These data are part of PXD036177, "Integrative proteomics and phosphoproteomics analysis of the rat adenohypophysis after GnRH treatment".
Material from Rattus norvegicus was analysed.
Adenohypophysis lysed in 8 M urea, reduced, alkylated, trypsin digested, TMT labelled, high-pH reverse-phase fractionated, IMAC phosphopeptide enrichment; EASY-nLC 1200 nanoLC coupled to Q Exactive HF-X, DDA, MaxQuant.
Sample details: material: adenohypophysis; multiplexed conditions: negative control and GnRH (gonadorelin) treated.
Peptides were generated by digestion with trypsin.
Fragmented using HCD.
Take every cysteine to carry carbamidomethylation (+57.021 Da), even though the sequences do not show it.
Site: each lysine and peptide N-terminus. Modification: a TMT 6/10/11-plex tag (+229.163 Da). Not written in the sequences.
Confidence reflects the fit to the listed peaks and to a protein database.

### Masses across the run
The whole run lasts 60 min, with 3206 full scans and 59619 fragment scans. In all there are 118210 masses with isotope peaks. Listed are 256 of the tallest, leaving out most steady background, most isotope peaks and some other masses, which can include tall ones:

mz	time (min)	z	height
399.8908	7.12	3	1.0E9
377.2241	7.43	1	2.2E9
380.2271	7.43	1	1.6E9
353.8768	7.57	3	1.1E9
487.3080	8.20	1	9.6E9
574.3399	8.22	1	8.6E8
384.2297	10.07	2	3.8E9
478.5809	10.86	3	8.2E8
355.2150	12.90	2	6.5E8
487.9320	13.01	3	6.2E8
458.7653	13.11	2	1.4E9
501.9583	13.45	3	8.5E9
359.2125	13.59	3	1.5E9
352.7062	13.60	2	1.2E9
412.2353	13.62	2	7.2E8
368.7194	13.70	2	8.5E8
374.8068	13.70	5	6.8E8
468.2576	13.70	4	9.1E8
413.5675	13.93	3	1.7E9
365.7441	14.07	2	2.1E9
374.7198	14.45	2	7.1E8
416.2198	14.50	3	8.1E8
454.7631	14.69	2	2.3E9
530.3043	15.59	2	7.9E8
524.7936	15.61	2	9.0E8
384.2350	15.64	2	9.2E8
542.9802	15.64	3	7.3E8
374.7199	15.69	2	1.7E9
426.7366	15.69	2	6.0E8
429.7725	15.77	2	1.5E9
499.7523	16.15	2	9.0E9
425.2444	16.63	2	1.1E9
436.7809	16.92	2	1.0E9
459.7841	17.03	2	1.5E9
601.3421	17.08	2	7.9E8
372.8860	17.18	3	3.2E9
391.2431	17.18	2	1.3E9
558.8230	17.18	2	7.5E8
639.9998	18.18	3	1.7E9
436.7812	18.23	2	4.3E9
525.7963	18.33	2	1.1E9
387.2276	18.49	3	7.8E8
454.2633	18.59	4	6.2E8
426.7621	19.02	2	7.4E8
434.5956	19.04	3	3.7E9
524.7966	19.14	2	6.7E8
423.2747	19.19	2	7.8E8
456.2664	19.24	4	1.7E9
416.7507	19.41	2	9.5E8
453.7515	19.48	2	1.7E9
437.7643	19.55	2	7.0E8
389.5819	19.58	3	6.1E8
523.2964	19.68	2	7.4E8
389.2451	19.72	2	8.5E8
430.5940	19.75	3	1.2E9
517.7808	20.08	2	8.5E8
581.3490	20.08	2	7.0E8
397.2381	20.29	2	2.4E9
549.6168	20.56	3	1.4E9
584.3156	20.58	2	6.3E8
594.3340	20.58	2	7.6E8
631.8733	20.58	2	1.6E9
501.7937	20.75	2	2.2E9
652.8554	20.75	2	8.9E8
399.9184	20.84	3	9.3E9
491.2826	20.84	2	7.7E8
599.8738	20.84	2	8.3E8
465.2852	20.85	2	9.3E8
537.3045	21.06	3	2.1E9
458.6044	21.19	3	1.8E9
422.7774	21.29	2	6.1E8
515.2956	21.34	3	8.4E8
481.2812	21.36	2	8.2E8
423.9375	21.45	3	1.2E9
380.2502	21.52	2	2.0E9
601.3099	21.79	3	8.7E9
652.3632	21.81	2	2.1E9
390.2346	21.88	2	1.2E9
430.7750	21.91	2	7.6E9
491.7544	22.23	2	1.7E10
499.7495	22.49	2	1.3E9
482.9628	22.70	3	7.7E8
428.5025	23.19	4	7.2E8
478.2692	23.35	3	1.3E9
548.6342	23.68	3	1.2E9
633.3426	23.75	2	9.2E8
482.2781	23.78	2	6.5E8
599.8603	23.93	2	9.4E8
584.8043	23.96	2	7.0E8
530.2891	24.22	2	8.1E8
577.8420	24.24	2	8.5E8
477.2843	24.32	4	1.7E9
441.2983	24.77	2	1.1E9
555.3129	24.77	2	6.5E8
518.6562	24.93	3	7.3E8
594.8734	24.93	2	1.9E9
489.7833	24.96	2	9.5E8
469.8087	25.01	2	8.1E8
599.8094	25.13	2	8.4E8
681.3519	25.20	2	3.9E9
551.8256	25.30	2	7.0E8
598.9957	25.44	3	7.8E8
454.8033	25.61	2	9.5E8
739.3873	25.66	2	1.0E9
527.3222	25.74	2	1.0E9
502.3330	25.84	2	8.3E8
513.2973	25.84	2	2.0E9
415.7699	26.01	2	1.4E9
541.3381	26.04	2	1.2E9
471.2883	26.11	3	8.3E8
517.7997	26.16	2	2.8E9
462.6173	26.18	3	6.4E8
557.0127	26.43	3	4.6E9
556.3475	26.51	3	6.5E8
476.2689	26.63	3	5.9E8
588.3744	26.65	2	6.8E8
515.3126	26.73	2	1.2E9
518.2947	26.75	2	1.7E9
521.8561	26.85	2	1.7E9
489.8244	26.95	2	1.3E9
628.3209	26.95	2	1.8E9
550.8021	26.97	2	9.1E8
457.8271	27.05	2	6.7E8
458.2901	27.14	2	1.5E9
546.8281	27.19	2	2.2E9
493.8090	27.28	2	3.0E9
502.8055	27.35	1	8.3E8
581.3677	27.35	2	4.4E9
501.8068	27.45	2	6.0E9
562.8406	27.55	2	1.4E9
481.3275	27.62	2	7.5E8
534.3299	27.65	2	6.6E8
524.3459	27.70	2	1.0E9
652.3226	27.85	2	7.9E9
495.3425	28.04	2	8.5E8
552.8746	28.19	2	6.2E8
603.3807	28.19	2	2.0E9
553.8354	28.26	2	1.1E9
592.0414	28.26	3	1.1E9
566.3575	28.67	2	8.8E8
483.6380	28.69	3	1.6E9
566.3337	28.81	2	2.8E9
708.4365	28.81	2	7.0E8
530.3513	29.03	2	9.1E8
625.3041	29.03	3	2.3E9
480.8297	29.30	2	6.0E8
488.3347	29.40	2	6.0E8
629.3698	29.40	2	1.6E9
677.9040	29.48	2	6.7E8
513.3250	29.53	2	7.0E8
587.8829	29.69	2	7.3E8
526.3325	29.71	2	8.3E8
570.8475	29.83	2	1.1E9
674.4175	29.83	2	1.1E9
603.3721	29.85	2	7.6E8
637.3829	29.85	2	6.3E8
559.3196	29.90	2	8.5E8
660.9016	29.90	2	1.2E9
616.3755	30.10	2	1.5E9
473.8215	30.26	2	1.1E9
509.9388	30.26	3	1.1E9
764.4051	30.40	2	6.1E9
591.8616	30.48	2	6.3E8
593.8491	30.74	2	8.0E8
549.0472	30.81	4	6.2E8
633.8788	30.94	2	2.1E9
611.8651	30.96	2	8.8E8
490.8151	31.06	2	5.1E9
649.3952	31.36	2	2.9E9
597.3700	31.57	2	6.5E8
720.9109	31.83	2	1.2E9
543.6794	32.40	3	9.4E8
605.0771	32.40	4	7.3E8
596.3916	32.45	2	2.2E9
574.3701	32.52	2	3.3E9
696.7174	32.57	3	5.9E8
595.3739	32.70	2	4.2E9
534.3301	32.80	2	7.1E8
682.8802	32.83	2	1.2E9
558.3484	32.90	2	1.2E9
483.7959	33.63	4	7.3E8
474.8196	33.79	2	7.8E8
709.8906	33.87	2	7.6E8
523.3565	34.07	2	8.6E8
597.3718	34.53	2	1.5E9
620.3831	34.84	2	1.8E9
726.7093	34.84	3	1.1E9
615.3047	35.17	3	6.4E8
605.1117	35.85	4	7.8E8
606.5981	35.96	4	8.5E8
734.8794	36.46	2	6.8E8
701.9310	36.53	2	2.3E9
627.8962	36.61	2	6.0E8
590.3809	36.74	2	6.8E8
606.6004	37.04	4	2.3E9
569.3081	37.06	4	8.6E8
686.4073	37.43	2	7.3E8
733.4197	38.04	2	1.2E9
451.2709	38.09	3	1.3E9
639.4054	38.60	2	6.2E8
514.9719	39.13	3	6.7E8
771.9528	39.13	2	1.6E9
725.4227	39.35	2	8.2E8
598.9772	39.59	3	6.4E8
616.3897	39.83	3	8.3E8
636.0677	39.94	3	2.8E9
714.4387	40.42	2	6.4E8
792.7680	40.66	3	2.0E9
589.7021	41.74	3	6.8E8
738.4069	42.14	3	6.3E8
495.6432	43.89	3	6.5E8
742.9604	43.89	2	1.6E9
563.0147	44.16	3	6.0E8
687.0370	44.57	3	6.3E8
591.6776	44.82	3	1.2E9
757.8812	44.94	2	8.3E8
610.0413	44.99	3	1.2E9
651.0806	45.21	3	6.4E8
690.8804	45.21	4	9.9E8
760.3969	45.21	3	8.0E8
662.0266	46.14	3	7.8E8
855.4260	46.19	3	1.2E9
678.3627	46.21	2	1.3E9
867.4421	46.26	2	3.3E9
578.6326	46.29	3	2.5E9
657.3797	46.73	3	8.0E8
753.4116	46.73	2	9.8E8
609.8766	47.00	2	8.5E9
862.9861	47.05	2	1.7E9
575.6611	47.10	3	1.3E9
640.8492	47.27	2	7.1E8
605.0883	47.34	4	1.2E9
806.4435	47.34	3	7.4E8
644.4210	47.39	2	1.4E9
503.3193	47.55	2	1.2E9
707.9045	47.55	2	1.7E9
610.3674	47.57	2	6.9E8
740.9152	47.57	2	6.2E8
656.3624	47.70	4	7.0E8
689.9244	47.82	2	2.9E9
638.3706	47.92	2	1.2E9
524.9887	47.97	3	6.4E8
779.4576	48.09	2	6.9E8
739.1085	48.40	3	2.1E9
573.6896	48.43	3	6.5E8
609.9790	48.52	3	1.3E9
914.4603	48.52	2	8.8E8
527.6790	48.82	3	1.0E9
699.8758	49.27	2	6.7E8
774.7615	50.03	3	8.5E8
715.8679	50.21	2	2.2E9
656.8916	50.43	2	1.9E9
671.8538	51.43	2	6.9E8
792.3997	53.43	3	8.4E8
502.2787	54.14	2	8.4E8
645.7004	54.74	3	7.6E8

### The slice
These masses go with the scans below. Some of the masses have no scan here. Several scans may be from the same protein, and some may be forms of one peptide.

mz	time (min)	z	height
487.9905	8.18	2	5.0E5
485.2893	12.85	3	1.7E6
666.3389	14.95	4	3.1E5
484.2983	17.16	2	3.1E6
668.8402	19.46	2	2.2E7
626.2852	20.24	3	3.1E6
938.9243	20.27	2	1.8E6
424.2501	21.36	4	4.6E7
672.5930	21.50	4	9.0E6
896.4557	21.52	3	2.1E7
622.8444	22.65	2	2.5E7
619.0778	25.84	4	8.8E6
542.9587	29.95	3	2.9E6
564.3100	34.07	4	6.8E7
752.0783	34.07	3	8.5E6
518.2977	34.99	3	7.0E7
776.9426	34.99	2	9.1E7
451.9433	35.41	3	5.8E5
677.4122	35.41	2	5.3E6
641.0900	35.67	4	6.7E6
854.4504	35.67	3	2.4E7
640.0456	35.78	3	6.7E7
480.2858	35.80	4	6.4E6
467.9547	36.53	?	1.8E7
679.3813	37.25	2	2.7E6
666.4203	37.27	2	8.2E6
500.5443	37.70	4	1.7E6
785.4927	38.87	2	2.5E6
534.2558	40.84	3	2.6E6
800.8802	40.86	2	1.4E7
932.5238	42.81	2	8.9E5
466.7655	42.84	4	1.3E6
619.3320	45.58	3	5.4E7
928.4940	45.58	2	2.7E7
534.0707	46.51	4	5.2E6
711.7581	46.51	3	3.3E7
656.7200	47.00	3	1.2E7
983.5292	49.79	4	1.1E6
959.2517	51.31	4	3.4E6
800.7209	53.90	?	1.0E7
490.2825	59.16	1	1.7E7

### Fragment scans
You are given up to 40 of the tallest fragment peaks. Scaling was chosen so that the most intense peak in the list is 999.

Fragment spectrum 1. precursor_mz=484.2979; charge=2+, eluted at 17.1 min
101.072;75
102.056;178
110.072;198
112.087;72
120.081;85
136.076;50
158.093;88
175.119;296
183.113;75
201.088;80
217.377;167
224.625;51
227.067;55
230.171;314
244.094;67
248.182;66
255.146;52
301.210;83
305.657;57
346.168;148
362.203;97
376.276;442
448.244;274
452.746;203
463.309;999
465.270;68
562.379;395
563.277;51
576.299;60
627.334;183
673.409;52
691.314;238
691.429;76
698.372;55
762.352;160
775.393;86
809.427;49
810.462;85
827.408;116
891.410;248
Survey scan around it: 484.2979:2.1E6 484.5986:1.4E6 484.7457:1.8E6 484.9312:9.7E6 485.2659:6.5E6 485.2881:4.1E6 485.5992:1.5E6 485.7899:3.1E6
Peaks accounted for: no ion series assigned
Best hit: none found

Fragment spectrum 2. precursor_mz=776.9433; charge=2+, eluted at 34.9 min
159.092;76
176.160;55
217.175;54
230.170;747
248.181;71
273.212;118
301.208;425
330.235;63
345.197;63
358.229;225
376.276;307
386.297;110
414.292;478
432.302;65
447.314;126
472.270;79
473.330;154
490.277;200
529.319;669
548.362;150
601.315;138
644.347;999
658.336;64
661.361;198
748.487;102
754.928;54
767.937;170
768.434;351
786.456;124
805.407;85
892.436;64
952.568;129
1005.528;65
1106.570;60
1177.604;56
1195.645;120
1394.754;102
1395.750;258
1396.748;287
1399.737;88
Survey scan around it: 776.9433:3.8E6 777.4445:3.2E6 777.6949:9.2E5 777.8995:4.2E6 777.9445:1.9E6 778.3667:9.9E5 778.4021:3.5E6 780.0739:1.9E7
Peaks accounted for: y1+ +K 376.276 | y2+ +A 447.314 | y3+ +T 548.362 | y7+ 952.568 | y9+ +NE 1195.645 | b1+ +Q 358.229 | b2+ +N 472.270 | b3+ +E 601.315 | b4+ +G 658.336 | b5+ +F 805.407 | b6+ +S 892.436 | b7+ +L 1005.528 | b8+ +T 1106.570 | b9+ +A 1177.604 | a1+ 330.235 | p-H2O++ 767.937 | p-NH3++ 768.434 | cleaved tag 230.170
Best hit: QNEGFSLTAK
How sure: 99%
Alternatives: n/a
From: Complement C3 (C3, P01026)

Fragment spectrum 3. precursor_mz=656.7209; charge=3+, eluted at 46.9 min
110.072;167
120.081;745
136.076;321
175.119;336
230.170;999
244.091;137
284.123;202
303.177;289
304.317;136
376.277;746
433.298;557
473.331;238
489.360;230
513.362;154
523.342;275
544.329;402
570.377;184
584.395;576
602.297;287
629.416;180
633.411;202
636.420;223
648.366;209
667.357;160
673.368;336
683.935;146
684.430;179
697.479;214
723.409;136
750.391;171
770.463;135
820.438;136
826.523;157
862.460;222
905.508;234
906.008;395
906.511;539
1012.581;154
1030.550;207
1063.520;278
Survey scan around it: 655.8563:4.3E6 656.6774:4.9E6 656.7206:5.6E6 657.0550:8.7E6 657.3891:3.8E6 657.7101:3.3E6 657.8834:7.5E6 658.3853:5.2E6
Peaks accounted for: y1+ +K 376.277 | y2+ +F 523.342 | y3+ +L 636.420 | y7++ 683.935 | b3+ +QED 602.297 | b8++ 723.409 | immonium F 120.081 | cleaved tag 230.170 | y7++ isotope 684.430
Best hit: QEDKLEMLFK
How sure: 90%
Alternatives: n/a
From: SEC24 homolog C, COPII coat complex component (Sec24c, A0A0G2K626)
Probably co-isolated: AIVAIENPADVSVISSR/3 at m/z 657.38, with y1+ 175.119 | b3+ 513.362 | b4+ 584.395 | y6+ 648.366 | b5+ 697.479 | b6+ 826.523 | y8+ 862.460 | y10+ 1030.550

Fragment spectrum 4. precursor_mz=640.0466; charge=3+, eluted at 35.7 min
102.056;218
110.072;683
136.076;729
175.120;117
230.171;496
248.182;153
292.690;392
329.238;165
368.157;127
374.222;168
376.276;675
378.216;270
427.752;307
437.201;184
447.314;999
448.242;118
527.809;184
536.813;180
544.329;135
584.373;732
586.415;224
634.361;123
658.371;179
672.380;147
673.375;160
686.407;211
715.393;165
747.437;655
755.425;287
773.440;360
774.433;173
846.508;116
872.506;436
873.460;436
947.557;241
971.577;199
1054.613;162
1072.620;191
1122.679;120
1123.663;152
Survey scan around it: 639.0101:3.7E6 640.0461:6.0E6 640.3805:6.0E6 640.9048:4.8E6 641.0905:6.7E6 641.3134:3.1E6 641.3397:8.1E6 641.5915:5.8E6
Peaks accounted for: y1+ +K 376.276 | y2+ +A 447.314 | y3+ +H 584.373 | y3++ 292.690 | y4+ +Y 747.437 | y4++ 374.222 | y5+ +V 846.508 | y6+ +T 947.557 | b5+ 686.407 | b6+ +S 773.440 | b7+ +V 872.506 | b8+ +V 971.577 | b9+ +T 1072.620 | b6-H2O+ 755.425 | b9-H2O+ 1054.613 | p-NH3+++ 634.361 | immonium H 110.072 | immonium Y 136.076 | cleaved tag 230.171
Best hit: GQGTLSVVTVYHAK
How sure: 99%
Alternatives: n/a
From: Complement C3 (C3, P01026)

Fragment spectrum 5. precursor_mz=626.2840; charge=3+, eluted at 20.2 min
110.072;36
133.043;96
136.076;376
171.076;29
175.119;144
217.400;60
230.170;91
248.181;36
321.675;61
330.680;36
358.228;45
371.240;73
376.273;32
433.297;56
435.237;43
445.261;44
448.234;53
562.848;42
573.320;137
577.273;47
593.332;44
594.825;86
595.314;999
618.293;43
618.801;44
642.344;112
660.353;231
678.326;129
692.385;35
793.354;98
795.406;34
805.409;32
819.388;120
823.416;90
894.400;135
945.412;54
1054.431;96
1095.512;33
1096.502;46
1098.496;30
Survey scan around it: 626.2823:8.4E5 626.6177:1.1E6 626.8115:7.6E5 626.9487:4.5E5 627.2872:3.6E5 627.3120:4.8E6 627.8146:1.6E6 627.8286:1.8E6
Peaks accounted for: y1+ +R 175.119 | y3+ +CL 448.234 | y4+ +E 577.273 | y5+ +T 678.326 | y6+ +D 793.354 | y7+ +T 894.400 | y8+ +C 1054.431 | b1+ +Q 358.228 | b2+ +S 445.261 | b3+ +Q 573.320 | b4+ +S 660.353 | b5+ +Y 823.416 | b4-H2O+ 642.344 | b5-H2O+ 805.409 | immonium C(cam) 133.043 | immonium Y 136.076 | cleaved tag 230.170
Best hit: QSQSYCTDTECLR
How sure: 99%
Alternatives: n/a
From: Small integral membrane protein 14 (Smim14, Q498C7)

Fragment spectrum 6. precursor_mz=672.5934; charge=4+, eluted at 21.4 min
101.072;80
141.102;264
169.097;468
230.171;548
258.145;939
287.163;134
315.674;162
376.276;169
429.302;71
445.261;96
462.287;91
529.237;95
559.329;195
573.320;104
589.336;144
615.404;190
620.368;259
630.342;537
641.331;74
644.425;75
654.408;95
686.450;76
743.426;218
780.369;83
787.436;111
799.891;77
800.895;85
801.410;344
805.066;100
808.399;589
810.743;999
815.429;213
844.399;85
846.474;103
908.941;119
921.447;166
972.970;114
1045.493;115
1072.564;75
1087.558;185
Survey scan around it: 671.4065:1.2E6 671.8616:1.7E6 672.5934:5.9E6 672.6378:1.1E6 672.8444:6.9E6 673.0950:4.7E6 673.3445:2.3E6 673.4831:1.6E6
Peaks accounted for: y3+ +PAA 258.145 | y4+ +K 615.404 | y6+ +CA 846.474 | y8+ +PE 1072.564 | y12++ 800.895 | y14++ +TD 908.941 | y15++ +Q 972.970 | b2+ +TN 445.261 | b3+ +Q 573.320 | b4+ +G 630.342 | b5+ +L 743.426 | b8+ +QTD 1087.558 | b12++ 808.399 | b14++ +PE 921.447 | b17+++ +CAK 810.743 | b12-NH3++ 799.891 | int. PA-CO 141.102 | int. PA 169.097 | int. AK 429.302 | int. DQRE 529.237 | int. CAK 589.336 | int. PECAK 815.429 | immonium Q 101.072 | cleaved tag 230.171
Best hit: TNQGLQTDQREDPECAKPAA
How sure: 99%
Alternatives: n/a
From: Complement C3 (C3, P01026)

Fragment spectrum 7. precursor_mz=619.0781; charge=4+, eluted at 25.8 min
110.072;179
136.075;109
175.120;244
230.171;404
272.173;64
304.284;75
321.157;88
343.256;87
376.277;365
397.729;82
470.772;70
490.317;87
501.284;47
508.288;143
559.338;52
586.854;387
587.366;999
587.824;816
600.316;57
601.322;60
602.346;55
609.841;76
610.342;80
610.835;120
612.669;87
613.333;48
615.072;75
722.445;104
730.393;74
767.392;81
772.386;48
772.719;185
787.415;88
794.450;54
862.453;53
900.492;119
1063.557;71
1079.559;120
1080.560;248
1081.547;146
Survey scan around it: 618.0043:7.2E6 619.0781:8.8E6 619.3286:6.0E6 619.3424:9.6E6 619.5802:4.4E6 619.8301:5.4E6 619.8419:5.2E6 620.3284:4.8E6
Peaks accounted for: no ion series assigned
Best hit: unassigned

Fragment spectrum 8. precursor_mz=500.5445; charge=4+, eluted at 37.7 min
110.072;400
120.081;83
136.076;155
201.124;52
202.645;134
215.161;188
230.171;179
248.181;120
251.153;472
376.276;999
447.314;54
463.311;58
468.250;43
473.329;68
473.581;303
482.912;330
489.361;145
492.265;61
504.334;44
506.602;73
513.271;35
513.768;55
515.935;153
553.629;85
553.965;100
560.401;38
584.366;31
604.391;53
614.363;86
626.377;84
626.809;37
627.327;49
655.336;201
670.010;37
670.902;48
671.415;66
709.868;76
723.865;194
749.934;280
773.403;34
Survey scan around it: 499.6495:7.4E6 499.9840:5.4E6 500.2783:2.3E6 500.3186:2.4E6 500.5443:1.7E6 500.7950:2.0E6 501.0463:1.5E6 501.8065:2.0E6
Peaks accounted for: y1+ +K 376.276 | y2+ +S 463.311 | y8++ 614.363 | y9++ +L 670.902 | y11++ +GT 749.934 | b2++ +RN[Deamidated] 251.153 | cleaved tag 230.171
Best hit: RN[Deamidated]GTLPWLRPDSK
How sure: 30%
Alternatives: n/a
From: S-adenosylmethionine synthase isoform type-2 (Mat2a, P18298), if the peptide is right

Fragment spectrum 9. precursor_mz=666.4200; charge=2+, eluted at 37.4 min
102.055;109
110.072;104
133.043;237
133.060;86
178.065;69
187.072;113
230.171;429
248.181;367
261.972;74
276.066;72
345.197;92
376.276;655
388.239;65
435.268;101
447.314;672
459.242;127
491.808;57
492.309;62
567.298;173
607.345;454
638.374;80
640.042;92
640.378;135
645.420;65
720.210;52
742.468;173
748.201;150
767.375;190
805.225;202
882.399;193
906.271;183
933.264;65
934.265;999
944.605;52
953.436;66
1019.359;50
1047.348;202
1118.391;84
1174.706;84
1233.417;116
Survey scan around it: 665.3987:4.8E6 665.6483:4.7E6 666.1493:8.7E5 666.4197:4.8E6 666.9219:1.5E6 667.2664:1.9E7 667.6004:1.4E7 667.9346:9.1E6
Peaks accounted for: y1+ +K 376.276 | y2+ +A 447.314 | y7+ 944.605 | b2+ +AS 388.239 | y5-H2O+ 742.468 | immonium E 102.055 | cleaved tag 230.171
Best hit: ASIAALEAK
How sure: 30%
Alternatives: ASPSSLLAK (prob. 30%)
From: Myosin-9 (Myh9, Q62812), if the peptide is right

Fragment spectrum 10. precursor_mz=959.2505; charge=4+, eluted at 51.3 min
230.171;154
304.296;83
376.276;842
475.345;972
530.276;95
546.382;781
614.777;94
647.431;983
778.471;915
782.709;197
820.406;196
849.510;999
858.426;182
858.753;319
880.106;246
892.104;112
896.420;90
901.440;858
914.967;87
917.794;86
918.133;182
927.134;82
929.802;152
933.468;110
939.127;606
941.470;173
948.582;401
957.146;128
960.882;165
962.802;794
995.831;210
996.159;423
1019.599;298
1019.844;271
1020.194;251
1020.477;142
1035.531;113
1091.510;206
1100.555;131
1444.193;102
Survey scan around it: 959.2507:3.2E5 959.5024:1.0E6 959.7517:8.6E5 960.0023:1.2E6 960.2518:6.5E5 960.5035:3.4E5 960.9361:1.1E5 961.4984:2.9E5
Peaks accounted for: y1+ +K 376.276 | y2+ +V 475.345 | y3+ +A 546.382 | y4+ +T 647.431 | y5+ +M 778.471 | y6+ +A 849.510 | y7+ +V 948.582 | b3+ +GQD 530.276 | b9++ 614.777 | b14++ 1035.531 | b16+++ +EM[Oxidation] 782.709 | b17+++ +I 820.406 | b18+++ +N 858.426 | b19+++ +E 901.440 | b20+++ +L 939.127 | b21+++ +A 962.802 | b22+++ +V 995.831 | cleaved tag 230.171 | b18+++ isotope 858.753 | b22+++ isotope 996.159
Best hit: GQDMETEAHQNKLEEM[Oxidation]INELAVAMTAVK
How sure: 75%
Alternatives: GQDM[Oxidation]ETEAHQNKLEEMINELAVAMTAVK (prob. 20%)
From: Transmembrane emp24 domain-containing protein 2 (Tmed2, Q63524)

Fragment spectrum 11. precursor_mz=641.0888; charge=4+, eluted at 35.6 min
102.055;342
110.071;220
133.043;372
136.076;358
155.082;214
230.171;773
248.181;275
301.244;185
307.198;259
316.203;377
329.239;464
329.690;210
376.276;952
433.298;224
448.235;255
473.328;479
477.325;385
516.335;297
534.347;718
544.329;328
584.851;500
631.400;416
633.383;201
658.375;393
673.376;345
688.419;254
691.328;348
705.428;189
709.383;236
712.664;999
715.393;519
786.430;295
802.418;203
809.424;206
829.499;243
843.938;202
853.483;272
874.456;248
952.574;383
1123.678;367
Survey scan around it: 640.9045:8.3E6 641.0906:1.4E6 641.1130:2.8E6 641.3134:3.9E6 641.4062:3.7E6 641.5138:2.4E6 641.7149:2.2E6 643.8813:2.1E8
Peaks accounted for: y3+ +ICR 448.235 | y5+ +PI 658.375 | y5++ 329.690 | y6+ +G 715.393 | y7+ +A 786.430 | b3+ +NSI 544.329 | b4+ +E 673.376 | b5+ +E 802.418 | b8++ +EEK 709.383 | b10++ +EA 809.424 | b11-H2O++ 843.938 | a3+ 516.335 | immonium E 102.055 | immonium C(cam) 133.043 | cleaved tag 230.171
Best hit: NSIEEEEKEASAAGPIICR
How sure: 99%
Alternatives: n/a
From: Proton myo-inositol cotransporter (Slc2a13, Q921A2)

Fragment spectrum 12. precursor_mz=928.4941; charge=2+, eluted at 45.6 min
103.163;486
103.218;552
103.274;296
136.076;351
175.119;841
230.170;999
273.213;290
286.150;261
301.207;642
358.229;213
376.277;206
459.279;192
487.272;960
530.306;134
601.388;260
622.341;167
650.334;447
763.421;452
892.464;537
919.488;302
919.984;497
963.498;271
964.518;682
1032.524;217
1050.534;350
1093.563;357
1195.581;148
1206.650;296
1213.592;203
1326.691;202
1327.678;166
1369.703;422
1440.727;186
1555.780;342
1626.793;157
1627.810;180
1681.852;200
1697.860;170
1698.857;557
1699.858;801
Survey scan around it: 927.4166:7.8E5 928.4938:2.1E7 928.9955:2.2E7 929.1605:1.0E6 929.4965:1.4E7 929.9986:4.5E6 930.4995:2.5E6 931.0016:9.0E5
Peaks accounted for: y1+ +R 175.119 | y4+ +NLQ 530.306 | y8+ 964.518 | y9+ +E 1093.563 | y10+ +L 1206.650 | y11+ +Y 1369.703 | y13+ +GE 1555.780 | b1+ +A 301.207 | b2+ +G 358.229 | b3+ +E 487.272 | b4+ +Y 650.334 | b5+ +L 763.421 | b6+ +E 892.464 | b7+ +A 963.498 | b8+ +S 1050.534 | b9+ +Y 1213.592 | b10+ +L 1326.691 | b11+ +N 1440.727 | b13+ +LQ 1681.852 | y2-NH3+ 286.150 | b8-H2O+ 1032.524 | b9-H2O+ 1195.581 | a1+ 273.213 | a3+ 459.279 | a4+ 622.341 | p-H2O++ 919.488 | p-NH3++ 919.984 | immonium Y 136.076 | cleaved tag 230.170
Best hit: AGEYLEASYLNLQR
How sure: 99%
Alternatives: n/a
From: Complement C3 (C3, P01026)

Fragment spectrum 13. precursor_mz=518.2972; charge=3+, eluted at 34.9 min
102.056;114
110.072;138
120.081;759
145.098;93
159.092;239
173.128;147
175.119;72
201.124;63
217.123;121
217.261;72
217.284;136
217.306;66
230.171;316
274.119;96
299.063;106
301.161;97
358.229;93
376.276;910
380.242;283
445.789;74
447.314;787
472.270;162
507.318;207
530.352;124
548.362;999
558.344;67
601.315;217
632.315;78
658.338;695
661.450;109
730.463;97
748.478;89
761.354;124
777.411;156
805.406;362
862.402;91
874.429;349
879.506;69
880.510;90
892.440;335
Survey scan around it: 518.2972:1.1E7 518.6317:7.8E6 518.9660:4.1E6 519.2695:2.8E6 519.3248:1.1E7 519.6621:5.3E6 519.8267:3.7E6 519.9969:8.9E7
The same neutral mass as scan 2, in a different charge state and at about the same time. Recurring here: scan 2's b2+, b3+, b4+, b5+, b6+, y1+, y2+ and y3+.
Peaks accounted for: y1+ +K 376.276 | y2+ +A 447.314 | y3+ +T 548.362 | y4+ +L 661.450 | y5+ +S 748.478 | b1+ +Q 358.229 | b2+ +N 472.270 | b3+ +E 601.315 | b4+ +G 658.338 | b5+ +F 805.406 | b6+ +S 892.440 | y3-H2O+ 530.352 | y5-H2O+ 730.463 | b6-H2O+ 874.429 | a5+ 777.411 | int. SL-CO 173.128 | int. SL 201.124 | immonium E 102.056 | immonium F 120.081 | cleaved tag 230.171
Best hit: QNEGFSLTAK
How sure: 99%
Alternatives: n/a
From: Complement C3 (C3, P01026)

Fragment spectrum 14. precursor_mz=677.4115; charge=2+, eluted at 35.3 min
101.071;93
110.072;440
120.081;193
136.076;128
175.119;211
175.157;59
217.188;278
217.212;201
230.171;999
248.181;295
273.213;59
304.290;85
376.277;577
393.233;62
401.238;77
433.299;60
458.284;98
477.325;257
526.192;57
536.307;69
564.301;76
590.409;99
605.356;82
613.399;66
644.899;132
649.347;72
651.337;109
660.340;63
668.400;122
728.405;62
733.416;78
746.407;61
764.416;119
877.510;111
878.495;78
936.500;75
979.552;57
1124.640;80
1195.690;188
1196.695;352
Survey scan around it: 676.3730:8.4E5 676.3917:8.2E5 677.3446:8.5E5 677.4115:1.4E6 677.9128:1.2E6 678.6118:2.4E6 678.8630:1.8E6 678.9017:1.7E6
Peaks accounted for: y1+ +K 376.277 | y2+ +T 477.325 | y3+ +I 590.409 | b2+ +GN 401.238 | b3+ +Y 564.301 | b4+ +S 651.337 | b5+ +L 764.416 | b6+ +I 877.510 | b5-H2O+ 746.407 | a3+ 536.307 | p-H2O++ 668.400 | immonium Y 136.076 | cleaved tag 230.171
Best hit: GNYSLITK
How sure: 90%
Alternatives: GNYSLLTK (prob. 10%)
From: Zinc finger CCCH domain-containing protein 18 (Zc3h18, Q6TQE1)

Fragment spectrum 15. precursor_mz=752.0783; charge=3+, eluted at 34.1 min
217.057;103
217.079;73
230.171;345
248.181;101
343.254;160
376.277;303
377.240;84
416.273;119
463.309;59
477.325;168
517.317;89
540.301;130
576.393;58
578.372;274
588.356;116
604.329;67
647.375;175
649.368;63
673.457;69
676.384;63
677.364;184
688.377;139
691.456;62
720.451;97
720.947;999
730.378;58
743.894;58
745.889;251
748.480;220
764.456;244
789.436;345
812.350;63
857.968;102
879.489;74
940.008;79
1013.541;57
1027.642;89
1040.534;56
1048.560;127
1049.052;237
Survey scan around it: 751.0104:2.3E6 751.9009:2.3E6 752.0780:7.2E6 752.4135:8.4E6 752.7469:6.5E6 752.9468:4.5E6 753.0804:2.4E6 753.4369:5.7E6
Peaks accounted for: y1+ +K 376.277 | y2+ +S 463.309 | y3+ +L 576.393 | y5+ +GM 764.456 | y6+ +D 879.489 | y8++ +KD 676.384 | y10++ +PE 789.436 | y11++ +H 857.968 | b1+ +F 377.240 | b2+ +Y 540.301 | b3+ +H 677.364 | b7++ 688.377 | b8++ +D 745.889 | a3+ 649.368 | cleaved tag 230.171
Best hit: FYHPEKDDGMLSK
How sure: 95%
Alternatives: n/a
From: Complement C3 (C3, P01026)

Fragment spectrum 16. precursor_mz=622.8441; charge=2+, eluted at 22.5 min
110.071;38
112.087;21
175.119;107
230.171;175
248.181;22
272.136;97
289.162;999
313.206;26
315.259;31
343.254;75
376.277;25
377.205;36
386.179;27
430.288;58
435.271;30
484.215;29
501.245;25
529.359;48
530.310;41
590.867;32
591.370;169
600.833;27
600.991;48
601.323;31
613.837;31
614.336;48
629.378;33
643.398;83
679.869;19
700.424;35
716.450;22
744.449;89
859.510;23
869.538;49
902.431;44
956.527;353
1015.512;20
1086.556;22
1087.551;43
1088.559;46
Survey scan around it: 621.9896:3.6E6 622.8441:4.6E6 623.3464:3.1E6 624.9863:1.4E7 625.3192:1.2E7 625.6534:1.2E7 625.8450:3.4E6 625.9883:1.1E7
Peaks accounted for: y1+ +R 175.119 | y2+ +N 289.162 | y4+ +PN[Deamidated] 501.245 | y8+ 902.431 | b1+ +L 343.254 | b2+ +S 430.288 | b3+ +V 529.359 | b4+ +N 643.398 | b5+ +T 744.449 | b7+ +PN[Deamidated] 956.527 | y2-NH3+ 272.136 | y3-H2O+ 386.179 | y4-NH3+ 484.215 | a1+ 315.259 | a5+ 716.450 | p-H2O++ 613.837 | p-NH3++ 614.336 | immonium R-NH3 112.087 | cleaved tag 230.171
Best hit: LSVNTPN[Deamidated]NR
How sure: 99%
Alternatives: n/a
From: Complement C3 (C3, P01026)

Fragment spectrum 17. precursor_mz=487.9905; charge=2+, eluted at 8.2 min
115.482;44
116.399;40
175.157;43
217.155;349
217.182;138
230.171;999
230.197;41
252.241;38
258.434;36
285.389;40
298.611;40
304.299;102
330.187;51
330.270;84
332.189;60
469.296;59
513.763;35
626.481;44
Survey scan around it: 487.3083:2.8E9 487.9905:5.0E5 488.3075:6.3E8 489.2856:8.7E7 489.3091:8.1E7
Peaks accounted for: no ion series assigned
Best hit: not identified

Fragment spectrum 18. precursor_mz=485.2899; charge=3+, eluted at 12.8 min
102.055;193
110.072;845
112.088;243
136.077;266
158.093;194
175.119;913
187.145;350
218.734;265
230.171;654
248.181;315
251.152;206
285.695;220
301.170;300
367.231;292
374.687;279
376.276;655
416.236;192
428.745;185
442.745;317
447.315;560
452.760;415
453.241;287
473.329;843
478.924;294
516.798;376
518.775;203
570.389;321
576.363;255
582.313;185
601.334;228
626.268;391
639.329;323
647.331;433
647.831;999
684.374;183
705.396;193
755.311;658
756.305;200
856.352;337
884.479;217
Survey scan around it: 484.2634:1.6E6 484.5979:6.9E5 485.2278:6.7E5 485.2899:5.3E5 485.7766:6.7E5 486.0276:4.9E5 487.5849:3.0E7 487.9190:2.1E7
Peaks accounted for: y1+ +K 376.276 | y2+ +P 473.329 | y3+ +P 570.389 | y3++ 285.695 | b2++ +RD 251.152 | b6+ 884.479 | b6++ 442.745 | immonium R-NH3 112.088 | cleaved tag 230.171
Best hit: RDPSAQPPK
How sure: 95%
Alternatives: n/a
From: Zinc finger CCCH domain-containing protein 18 (Zc3h18, Q6TQE1)

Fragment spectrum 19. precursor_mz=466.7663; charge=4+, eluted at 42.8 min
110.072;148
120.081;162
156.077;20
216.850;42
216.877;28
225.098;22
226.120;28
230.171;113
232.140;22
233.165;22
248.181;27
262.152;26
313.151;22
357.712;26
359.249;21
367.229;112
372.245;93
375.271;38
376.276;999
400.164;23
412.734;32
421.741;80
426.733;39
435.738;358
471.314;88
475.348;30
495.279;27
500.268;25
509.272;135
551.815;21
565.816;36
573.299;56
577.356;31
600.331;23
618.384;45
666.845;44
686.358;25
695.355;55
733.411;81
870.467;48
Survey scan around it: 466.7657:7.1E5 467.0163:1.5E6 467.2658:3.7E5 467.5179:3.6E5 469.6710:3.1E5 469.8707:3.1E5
Peaks accounted for: y1+ +K 376.276 | y2+ +V 475.348 | b2+ +AA 372.245 | b3+ +V 471.314 | b4+ +F 618.384 | b5+ +N[Deamidated] 733.411 | b6+ +H 870.467 | b6++ 435.738 | b7++ +F 509.272 | b8++ +I 565.816 | b10++ +SD 666.845 | b11++ +G 695.355 | y1-NH3+ 359.249 | b6-H2O++ 426.733 | b7-H2O++ 500.268 | b9-H2O++ 600.331 | int. FN[Deamidated]H 400.164 | immonium H 110.072 | immonium F 120.081 | cleaved tag 230.171
Best hit: AAVFN[Deamidated]HFISDGVK
How sure: 99%
Alternatives: n/a
From: Complement C3 (C3, P01026)

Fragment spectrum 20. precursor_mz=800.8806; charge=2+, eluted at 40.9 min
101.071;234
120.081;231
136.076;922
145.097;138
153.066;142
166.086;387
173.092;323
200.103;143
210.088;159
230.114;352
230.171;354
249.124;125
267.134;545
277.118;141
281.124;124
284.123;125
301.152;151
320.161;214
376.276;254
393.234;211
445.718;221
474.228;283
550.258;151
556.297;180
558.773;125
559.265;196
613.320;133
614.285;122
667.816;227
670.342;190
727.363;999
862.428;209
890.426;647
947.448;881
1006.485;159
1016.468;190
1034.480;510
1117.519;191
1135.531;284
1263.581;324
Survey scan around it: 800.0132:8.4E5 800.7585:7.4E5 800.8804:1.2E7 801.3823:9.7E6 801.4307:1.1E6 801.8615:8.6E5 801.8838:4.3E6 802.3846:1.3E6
Peaks accounted for: y1+ +F 166.086 | y2+ +T 267.134 | b1+ +Y 393.234 | b2+ +Y 556.297 | b3+ +G 613.320 | b4+ +G 670.342 | b5+ +G 727.363 | b6+ +Y 890.426 | b7+ +G 947.448 | b8+ +S 1034.480 | b9+ +T 1135.531 | b10+ +Q 1263.581 | y2-H2O+ 249.124 | y3-H2O+ 320.161 | b8-H2O+ 1016.468 | b9-H2O+ 1117.519 | a6+ 862.428 | a8+ 1006.485 | int. AT-CO 145.097 | int. AT 173.092 | int. QA 200.103 | int. TQ 230.114 | int. TQA 301.152 | immonium Q 101.071 | immonium F 120.081 | immonium Y 136.076 | cleaved tag 230.171
Best hit: YYGGGYGSTQATF
How sure: 99%
Alternatives: n/a
From: Complement C3 (C3, P01026)

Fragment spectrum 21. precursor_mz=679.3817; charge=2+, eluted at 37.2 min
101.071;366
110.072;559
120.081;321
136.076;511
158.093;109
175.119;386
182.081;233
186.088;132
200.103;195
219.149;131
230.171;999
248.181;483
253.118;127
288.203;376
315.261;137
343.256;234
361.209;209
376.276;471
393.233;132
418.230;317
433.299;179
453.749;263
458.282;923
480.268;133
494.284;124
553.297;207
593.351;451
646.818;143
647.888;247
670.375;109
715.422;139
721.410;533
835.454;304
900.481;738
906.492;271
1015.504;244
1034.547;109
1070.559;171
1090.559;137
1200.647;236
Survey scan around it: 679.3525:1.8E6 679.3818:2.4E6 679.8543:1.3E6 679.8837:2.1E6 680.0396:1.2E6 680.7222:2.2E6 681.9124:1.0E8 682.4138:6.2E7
Peaks accounted for: y1+ +R 175.119 | y2+ +I 288.203 | y8+ 900.481 | y9+ +N[Deamidated] 1015.504 | b1+ +I 343.256 | b2+ +N[Deamidated] 458.282 | b5+ +GLS 715.422 | b8+ +PEE 1070.559 | y1-NH3+ 158.093 | a1+ 315.261 | p-H2O++ 670.375 | cleaved tag 230.171
Best hit: IN[Deamidated]GLSPEEIR
How sure: 99%
Alternatives: n/a
From: Katanin p60 ATPase-containing subunit A-like 1 (Katnal1, Q5XIK7)

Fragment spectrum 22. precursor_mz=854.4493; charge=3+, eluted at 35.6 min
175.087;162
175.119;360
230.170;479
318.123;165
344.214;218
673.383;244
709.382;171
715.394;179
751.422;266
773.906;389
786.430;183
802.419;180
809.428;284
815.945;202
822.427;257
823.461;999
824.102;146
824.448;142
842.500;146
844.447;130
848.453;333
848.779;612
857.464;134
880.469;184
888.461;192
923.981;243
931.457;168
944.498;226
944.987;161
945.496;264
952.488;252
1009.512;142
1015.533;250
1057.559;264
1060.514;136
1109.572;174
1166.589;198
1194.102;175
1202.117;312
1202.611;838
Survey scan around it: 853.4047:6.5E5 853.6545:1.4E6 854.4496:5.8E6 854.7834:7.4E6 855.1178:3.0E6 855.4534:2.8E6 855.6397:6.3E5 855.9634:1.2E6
The same neutral mass as scan 11, at another charge and at about the same time. The peaks in common include that scan's b4+, b5+, b8++, b10++, y6+ and y7+.
Peaks accounted for: y1+ +R 175.119 | y6+ 715.394 | y7+ +A 786.430 | y8+ +A 857.464 | y9+ +S 944.498 | y10+ +A 1015.533 | y12++ +KE 751.422 | y13++ +E 815.945 | y14++ +E 880.469 | y15++ +E 944.987 | y16++ +E 1009.512 | y18++ +SI 1109.572 | b1+ +N 344.214 | b4+ +SIE 673.383 | b5+ +E 802.419 | b6+ +E 931.457 | b7+ +E 1060.514 | b8++ +K 709.382 | b9++ +E 773.906 | b10++ +A 809.428 | b12++ +SA 888.461 | b13++ +A 923.981 | b14++ +G 952.488 | b16++ +PI 1057.559 | b18++ +IC 1194.102 | y2-NH3+ 318.123 | p-H2O+++ 848.453 | p-NH3+++ 848.779 | cleaved tag 230.170 | y15++ isotope 945.496
Best hit: NSIEEEEKEASAAGPIICR
How sure: 99%
Alternatives: n/a
From: Proton myo-inositol cotransporter (Slc2a13, Q921A2)

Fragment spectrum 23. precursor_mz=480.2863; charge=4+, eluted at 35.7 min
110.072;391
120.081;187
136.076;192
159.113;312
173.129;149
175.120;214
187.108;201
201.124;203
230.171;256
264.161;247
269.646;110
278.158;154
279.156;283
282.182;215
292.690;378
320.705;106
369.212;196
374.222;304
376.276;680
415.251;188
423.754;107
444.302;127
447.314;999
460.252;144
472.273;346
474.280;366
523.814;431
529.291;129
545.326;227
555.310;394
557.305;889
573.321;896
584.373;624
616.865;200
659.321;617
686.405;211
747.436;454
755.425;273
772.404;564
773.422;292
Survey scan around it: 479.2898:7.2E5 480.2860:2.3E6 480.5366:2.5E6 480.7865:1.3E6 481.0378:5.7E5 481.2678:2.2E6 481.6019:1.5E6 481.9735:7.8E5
The same neutral mass as scan 4, in a different charge state and at about the same time. The peaks in common include that scan's b5+, y1+, y2+, y3+, y3++, y4+ and y4++.
Peaks accounted for: y1+ +K 376.276 | y2+ +A 447.314 | y3+ +H 584.373 | y3++ 292.690 | y4+ +Y 747.436 | y4++ 374.222 | y5++ +V 423.754 | y6++ +T 474.280 | y7++ +V 523.814 | y9++ +SV 616.865 | b2+ +GQ 415.251 | b3+ +G 472.273 | b4+ +T 573.321 | b5+ +L 686.405 | b4-H2O+ 555.310 | b6-H2O+ 755.425 | a4+ 545.326 | int. SV-CO 159.113 | int. LS-CO 173.129 | int. SV 187.108 | int. LS 201.124 | immonium H 110.072 | immonium Y 136.076 | cleaved tag 230.171
Best hit: GQGTLSVVTVYHAK
How sure: 99%
Alternatives: n/a
From: Complement C3 (C3, P01026)

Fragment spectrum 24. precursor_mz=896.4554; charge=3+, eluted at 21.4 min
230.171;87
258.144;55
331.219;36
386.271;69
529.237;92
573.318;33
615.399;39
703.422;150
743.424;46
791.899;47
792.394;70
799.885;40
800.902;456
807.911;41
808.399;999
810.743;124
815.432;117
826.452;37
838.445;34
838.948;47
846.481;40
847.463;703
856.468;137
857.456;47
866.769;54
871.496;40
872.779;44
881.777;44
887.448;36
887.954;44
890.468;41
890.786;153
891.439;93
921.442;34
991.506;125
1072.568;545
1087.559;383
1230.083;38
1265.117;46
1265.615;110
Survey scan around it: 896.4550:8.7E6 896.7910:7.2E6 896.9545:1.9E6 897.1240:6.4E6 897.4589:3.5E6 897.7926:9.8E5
The same neutral mass as scan 6, in a different charge state and at about the same time. Recurring here: scan 6's b8+, b12++, b14++, y3+, y4+, y6+, y8+ and y12++.
Peaks accounted for: y3+ +PAA 258.144 | y4+ +K 615.399 | y6+ +CA 846.481 | y8+ +PE 1072.568 | y12++ 800.902 | b1+ +T 331.219 | b3+ +NQ 573.318 | b5+ +GL 743.424 | b6+ +Q 871.496 | b8+ +TD 1087.559 | b12++ 808.399 | b14++ +PE 921.442 | y12-H2O++ 791.899 | y12-NH3++ 792.394 | b12-NH3++ 799.885 | p-H2O+++ 890.468 | p-NH3+++ 890.786 | int. DQRE 529.237 | int. PECAK 815.432 | cleaved tag 230.171
Best hit: TNQGLQTDQREDPECAKPAA
How sure: 90%
Alternatives: n/a
From: Complement C3 (C3, P01026)

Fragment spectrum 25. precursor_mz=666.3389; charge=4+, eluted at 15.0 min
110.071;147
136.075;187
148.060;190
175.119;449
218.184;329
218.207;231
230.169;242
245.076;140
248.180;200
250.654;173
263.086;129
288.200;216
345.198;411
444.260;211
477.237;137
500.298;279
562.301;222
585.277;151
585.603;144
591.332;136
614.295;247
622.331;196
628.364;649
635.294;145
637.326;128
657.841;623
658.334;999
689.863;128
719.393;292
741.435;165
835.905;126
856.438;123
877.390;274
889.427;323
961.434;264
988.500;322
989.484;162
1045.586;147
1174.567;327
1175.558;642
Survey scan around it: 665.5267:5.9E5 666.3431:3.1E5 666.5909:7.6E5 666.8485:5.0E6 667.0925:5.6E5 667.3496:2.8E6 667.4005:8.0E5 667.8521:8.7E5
Peaks accounted for: y1+ +R 175.119 | y11+ 1175.558 | y16++ 877.390 | y16+++ 585.277 | y18++ +PA 961.434 | b3+ +AAQ 500.298 | b4+ +Q 628.364 | b5+ +L 741.435 | immonium H 110.071 | cleaved tag 230.169
Best hit: AAQQLPAPSQEHTVDHHGEGPAR
How sure: 90%
Alternatives: n/a
From: Diphthine methyltransferase (Dph7, D4A1S8)

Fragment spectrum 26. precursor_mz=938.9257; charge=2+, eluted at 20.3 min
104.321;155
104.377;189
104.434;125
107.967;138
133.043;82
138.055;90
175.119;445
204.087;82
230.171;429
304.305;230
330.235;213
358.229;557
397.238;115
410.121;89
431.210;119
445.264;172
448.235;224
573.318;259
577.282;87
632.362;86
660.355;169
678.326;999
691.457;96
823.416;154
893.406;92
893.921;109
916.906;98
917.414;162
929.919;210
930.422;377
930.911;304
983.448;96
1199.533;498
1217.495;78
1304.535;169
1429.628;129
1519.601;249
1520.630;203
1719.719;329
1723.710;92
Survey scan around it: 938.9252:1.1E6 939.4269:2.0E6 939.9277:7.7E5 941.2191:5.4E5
Same neutral mass as scan 5, at another charge and at about the same time. Recurring here: that scan's b2+, b3+, b4+, b5+, y1+, y3+, y4+ and y5+.
Peaks accounted for: y1+ +R 175.119 | y3+ +CL 448.235 | y4+ +E 577.282 | y5+ +T 678.326 | y9+ 1217.495 | y10+ +S 1304.535 | y12+ +SQ 1519.601 | b1+ +Q 358.229 | b2+ +S 445.264 | b3+ +Q 573.318 | b4+ +S 660.355 | b5+ +Y 823.416 | b6+ +C 983.448 | b8+ +TD 1199.533 | b10+ +TE 1429.628 | y3-NH3+ 431.210 | a1+ 330.235 | a4+ 632.362 | p-H2O++ 929.919 | p-NH3++ 930.422 | immonium C(cam) 133.043 | cleaved tag 230.171
Best hit: QSQSYCTDTECLR
How sure: 99%
Alternatives: n/a
From: Small integral membrane protein 14 (Smim14, Q498C7)

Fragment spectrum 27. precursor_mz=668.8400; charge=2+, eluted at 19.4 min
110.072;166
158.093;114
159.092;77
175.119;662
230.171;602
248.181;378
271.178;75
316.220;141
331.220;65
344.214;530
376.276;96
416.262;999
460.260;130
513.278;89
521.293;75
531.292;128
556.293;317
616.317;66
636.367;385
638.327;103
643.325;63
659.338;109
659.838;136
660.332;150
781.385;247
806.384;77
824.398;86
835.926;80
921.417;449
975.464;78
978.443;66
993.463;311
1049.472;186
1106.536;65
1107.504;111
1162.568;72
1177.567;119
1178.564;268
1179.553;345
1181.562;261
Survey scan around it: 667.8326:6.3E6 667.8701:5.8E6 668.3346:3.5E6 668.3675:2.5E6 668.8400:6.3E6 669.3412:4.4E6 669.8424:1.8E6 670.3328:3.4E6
Peaks accounted for: no ion series assigned
Best hit: no peptide assigned

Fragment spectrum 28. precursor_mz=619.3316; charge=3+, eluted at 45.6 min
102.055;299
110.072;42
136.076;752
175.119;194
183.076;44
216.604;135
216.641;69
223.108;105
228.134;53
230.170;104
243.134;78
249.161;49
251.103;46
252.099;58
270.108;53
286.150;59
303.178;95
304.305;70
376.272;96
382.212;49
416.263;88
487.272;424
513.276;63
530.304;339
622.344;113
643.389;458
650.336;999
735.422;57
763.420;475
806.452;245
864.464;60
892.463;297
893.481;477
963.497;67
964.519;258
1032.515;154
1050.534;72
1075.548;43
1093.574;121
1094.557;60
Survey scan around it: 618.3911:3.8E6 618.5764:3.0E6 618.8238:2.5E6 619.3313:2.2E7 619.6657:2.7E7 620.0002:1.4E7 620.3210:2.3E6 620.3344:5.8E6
Same neutral mass as scan 12, in a different charge state and at about the same time. The peaks in common include that scan's b5+, b6+, b7+, b8+, y1+, y4+, y8+ and y9+.
Peaks accounted for: y1+ +R 175.119 | y2+ +Q 303.178 | y3+ +L 416.263 | y4+ +N 530.304 | y5+ +L 643.389 | y6+ +Y 806.452 | y7+ +S 893.481 | y8+ +A 964.519 | y9+ +E 1093.574 | b3+ +AGE 487.272 | b4+ +Y 650.336 | b5+ +L 763.420 | b6+ +E 892.463 | b7+ +A 963.497 | b8+ +S 1050.534 | y2-NH3+ 286.150 | y4-NH3+ 513.276 | y9-H2O+ 1075.548 | b8-H2O+ 1032.515 | a4+ 622.344 | a5+ 735.422 | a6+ 864.464 | int. SY-CO 223.108 | int. LN 228.134 | int. LE 243.134 | int. SY 251.103 | immonium E 102.055 | immonium Y 136.076 | cleaved tag 230.170
Best hit: AGEYLEASYLNLQR
How sure: 99%
Alternatives: n/a
From: Complement C3 (C3, P01026)

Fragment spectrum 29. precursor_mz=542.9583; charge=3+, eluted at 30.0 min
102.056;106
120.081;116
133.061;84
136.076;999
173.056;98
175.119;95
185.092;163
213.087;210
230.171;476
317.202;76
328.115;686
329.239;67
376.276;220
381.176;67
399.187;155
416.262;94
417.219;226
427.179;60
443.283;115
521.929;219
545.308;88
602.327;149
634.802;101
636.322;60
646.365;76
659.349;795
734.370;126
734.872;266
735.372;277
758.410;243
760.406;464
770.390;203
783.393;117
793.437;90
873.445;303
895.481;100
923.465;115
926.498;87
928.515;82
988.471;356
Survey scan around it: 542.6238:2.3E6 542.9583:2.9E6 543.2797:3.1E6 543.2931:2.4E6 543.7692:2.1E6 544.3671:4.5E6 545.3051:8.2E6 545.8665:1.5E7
Peaks accounted for: y1+ +R 175.119 | y7+ 926.498 | b6+ 758.410 | immonium F 120.081 | immonium Y 136.076 | cleaved tag 230.171
Best hit: AGNTQGDFYIRR
How sure: 30%
Alternatives: n/a
From: EGF-containing fibulin-like extracellular matrix protein 2 (Efemp2, F7FBE9), if the peptide is right

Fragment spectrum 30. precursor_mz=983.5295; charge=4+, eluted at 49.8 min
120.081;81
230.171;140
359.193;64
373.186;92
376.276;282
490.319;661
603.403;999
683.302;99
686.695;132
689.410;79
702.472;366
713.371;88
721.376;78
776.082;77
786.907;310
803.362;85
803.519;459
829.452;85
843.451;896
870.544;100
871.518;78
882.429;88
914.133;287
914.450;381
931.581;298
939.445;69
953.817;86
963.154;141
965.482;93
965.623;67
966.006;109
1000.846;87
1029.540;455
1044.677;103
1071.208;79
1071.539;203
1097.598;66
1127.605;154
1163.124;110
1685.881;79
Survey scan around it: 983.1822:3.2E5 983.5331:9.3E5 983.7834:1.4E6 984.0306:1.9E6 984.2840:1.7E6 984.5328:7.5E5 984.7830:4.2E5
Peaks accounted for: y1+ +K 376.276 | y2+ +N 490.319 | y3+ +I 603.403 | y4+ +V 702.472 | y5+ +T 803.519 | y6+ +Q 931.581 | b5+ 803.362 | b8++ +KQH 713.371 | b9++ +F 786.907 | b10+ +I 1685.881 | b10++ 843.451 | b13++ +PFQ 1029.540 | b13+++ 686.695 | b15++ +PV 1127.605 | b16++ +A 1163.124 | b20+++ 914.133 | b21+++ +F 963.154 | b22+++ +L 1000.846 | int. PFQ 373.186 | immonium F 120.081 | cleaved tag 230.171
Best hit: VDDEDKQHFIPFQPVAGENDFLQTVINK
How sure: 99%
Alternatives: n/a
From: RCG47974, isoform CRA_f (rCG_47974, A6HX56)

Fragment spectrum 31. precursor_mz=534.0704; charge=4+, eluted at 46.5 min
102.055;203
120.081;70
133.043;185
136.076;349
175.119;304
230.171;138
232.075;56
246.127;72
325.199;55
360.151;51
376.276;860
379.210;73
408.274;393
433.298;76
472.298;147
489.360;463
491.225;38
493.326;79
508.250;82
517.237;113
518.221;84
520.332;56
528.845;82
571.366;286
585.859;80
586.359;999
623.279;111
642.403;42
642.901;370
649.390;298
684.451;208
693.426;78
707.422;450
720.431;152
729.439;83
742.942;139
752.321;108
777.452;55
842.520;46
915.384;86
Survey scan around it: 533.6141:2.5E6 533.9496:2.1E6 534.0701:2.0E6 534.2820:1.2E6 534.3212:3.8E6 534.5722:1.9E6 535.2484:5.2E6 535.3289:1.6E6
Peaks accounted for: y1+ +K 376.276 | y2+ +I 489.360 | y3+ +C 649.390 | y3++ 325.199 | y4+ +A 720.431 | b3++ +KLN[Deamidated] 408.274 | b5++ +GL 493.326 | b6++ +A 528.845 | b7++ +D 586.359 | b8++ +L 642.901 | b9++ +E 707.422 | b10++ +A 742.942 | b6-NH3++ 520.332 | int. AC 232.075 | immonium E 102.055 | immonium C(cam) 133.043 | cleaved tag 230.171
Best hit: KLN[Deamidated]GLADLEACIK
How sure: 98%
Alternatives: n/a
From: Prolyl endopeptidase-like (Prepl, Q5HZA6)

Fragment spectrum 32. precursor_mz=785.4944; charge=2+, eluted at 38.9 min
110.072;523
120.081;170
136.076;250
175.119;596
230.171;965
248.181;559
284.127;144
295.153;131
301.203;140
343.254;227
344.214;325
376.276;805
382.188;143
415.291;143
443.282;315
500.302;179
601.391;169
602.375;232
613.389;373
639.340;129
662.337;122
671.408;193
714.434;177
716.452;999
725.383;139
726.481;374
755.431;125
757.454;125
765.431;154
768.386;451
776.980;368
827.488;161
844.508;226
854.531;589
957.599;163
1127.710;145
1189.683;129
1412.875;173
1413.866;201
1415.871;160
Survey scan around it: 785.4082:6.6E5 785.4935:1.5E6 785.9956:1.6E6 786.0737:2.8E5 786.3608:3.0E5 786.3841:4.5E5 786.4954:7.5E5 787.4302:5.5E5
Peaks accounted for: y1+ +K 376.276 | y5+ 716.452 | y6+ +Q 844.508 | y7+ +I 957.599 | y9+ +GL 1127.710 | b1+ +N 344.214 | b2+ +V 443.282 | b3+ +G 500.302 | b4+ +L 613.389 | b6+ +IQ 854.531 | y4-H2O+ 601.391 | y4-NH3+ 602.375 | y6-NH3+ 827.488 | a2+ 415.291 | p-NH3++ 776.980 | cleaved tag 230.171
Best hit: NVGLIQPGSVK
How sure: 99%
Alternatives: n/a
From: Complement C3 (C3, P01026)

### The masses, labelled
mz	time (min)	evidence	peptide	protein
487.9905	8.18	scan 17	unassigned	-
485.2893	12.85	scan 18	RDPSAQPPK	Zc3h18
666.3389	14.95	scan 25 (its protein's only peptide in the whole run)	AAQQLPAPSQEHTVDHHGEGPAR	Dph7 (rests on one peptide)
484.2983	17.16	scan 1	unassigned	-
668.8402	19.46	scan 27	unassigned	-
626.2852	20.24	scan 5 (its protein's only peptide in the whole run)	QSQSYCTDTECLR	Smim14 (rests on one peptide)
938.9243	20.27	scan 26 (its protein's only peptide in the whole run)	QSQSYCTDTECLR	Smim14 (rests on one peptide)
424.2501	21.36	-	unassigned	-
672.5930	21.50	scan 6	TNQGLQTDQREDPECAKPAA	C3
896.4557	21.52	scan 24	TNQGLQTDQREDPECAKPAA	C3
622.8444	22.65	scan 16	LSVNTPN[Deamidated]NR	C3
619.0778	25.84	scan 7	unassigned	-
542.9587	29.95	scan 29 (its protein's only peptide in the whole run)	AGNTQGDFYIRR (only a guess)	Efemp2, if the peptide is right (rests on one peptide)
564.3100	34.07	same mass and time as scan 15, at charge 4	FYHPEKDDGMLSK	C3
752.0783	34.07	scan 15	FYHPEKDDGMLSK	C3
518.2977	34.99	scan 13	QNEGFSLTAK	C3
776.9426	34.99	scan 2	QNEGFSLTAK	C3
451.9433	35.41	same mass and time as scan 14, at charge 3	GNYSLITK	Zc3h18
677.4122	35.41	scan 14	GNYSLITK	Zc3h18
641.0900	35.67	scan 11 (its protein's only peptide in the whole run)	NSIEEEEKEASAAGPIICR	Slc2a13 (rests on one peptide)
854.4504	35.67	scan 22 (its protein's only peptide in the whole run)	NSIEEEEKEASAAGPIICR	Slc2a13 (rests on one peptide)
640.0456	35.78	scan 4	GQGTLSVVTVYHAK	C3
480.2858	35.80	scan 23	GQGTLSVVTVYHAK	C3
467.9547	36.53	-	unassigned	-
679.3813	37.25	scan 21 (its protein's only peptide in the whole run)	IN[Deamidated]GLSPEEIR	Katnal1 (rests on one peptide)
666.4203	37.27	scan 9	ASIAALEAK (only a guess)	Myh9, if the peptide is right
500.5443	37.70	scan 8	RN[Deamidated]GTLPWLRPDSK (only a guess)	Mat2a, if the peptide is right
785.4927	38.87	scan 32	NVGLIQPGSVK	C3
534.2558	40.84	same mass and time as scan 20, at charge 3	YYGGGYGSTQATF	C3
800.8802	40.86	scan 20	YYGGGYGSTQATF	C3
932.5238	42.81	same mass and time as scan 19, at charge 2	AAVFN[Deamidated]HFISDGVK	C3
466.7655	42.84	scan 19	AAVFN[Deamidated]HFISDGVK	C3
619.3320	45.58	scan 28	AGEYLEASYLNLQR	C3
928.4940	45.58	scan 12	AGEYLEASYLNLQR	C3
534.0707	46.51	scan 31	KLN[Deamidated]GLADLEACIK	Prepl
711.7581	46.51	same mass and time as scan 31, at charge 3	KLN[Deamidated]GLADLEACIK	Prepl
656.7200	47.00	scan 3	QEDKLEMLFK	Sec24c
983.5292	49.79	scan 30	VDDEDKQHFIPFQPVAGENDFLQTVINK	RCG47974, isoform CRA_f (A6HX56)
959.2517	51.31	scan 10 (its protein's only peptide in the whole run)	GQDMETEAHQNKLEEM[Oxidation]INELAVAMTAVK (site uncertain)	Tmed2 (rests on one peptide)
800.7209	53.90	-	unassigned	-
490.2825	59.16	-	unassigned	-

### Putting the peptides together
- Scans 2, 4, 6, 12, 13, 15, 16, 19, 20, 23, 24, 28 and 32: 9 peptides of Complement C3 (C3, P01026). These scans cover residues 408-416, 647-666, 914-926, 1172-1185, 1261-1273, 1326-1335, 1338-1351, 1468-1478 and 1492-1504 of its 1663 residues.
- Scans 14 and 18: 2 peptides of Zinc finger CCCH domain-containing protein 18 (Zc3h18, Q6TQE1). These scans cover residues 244-251 and 767-775 of its 947 residues.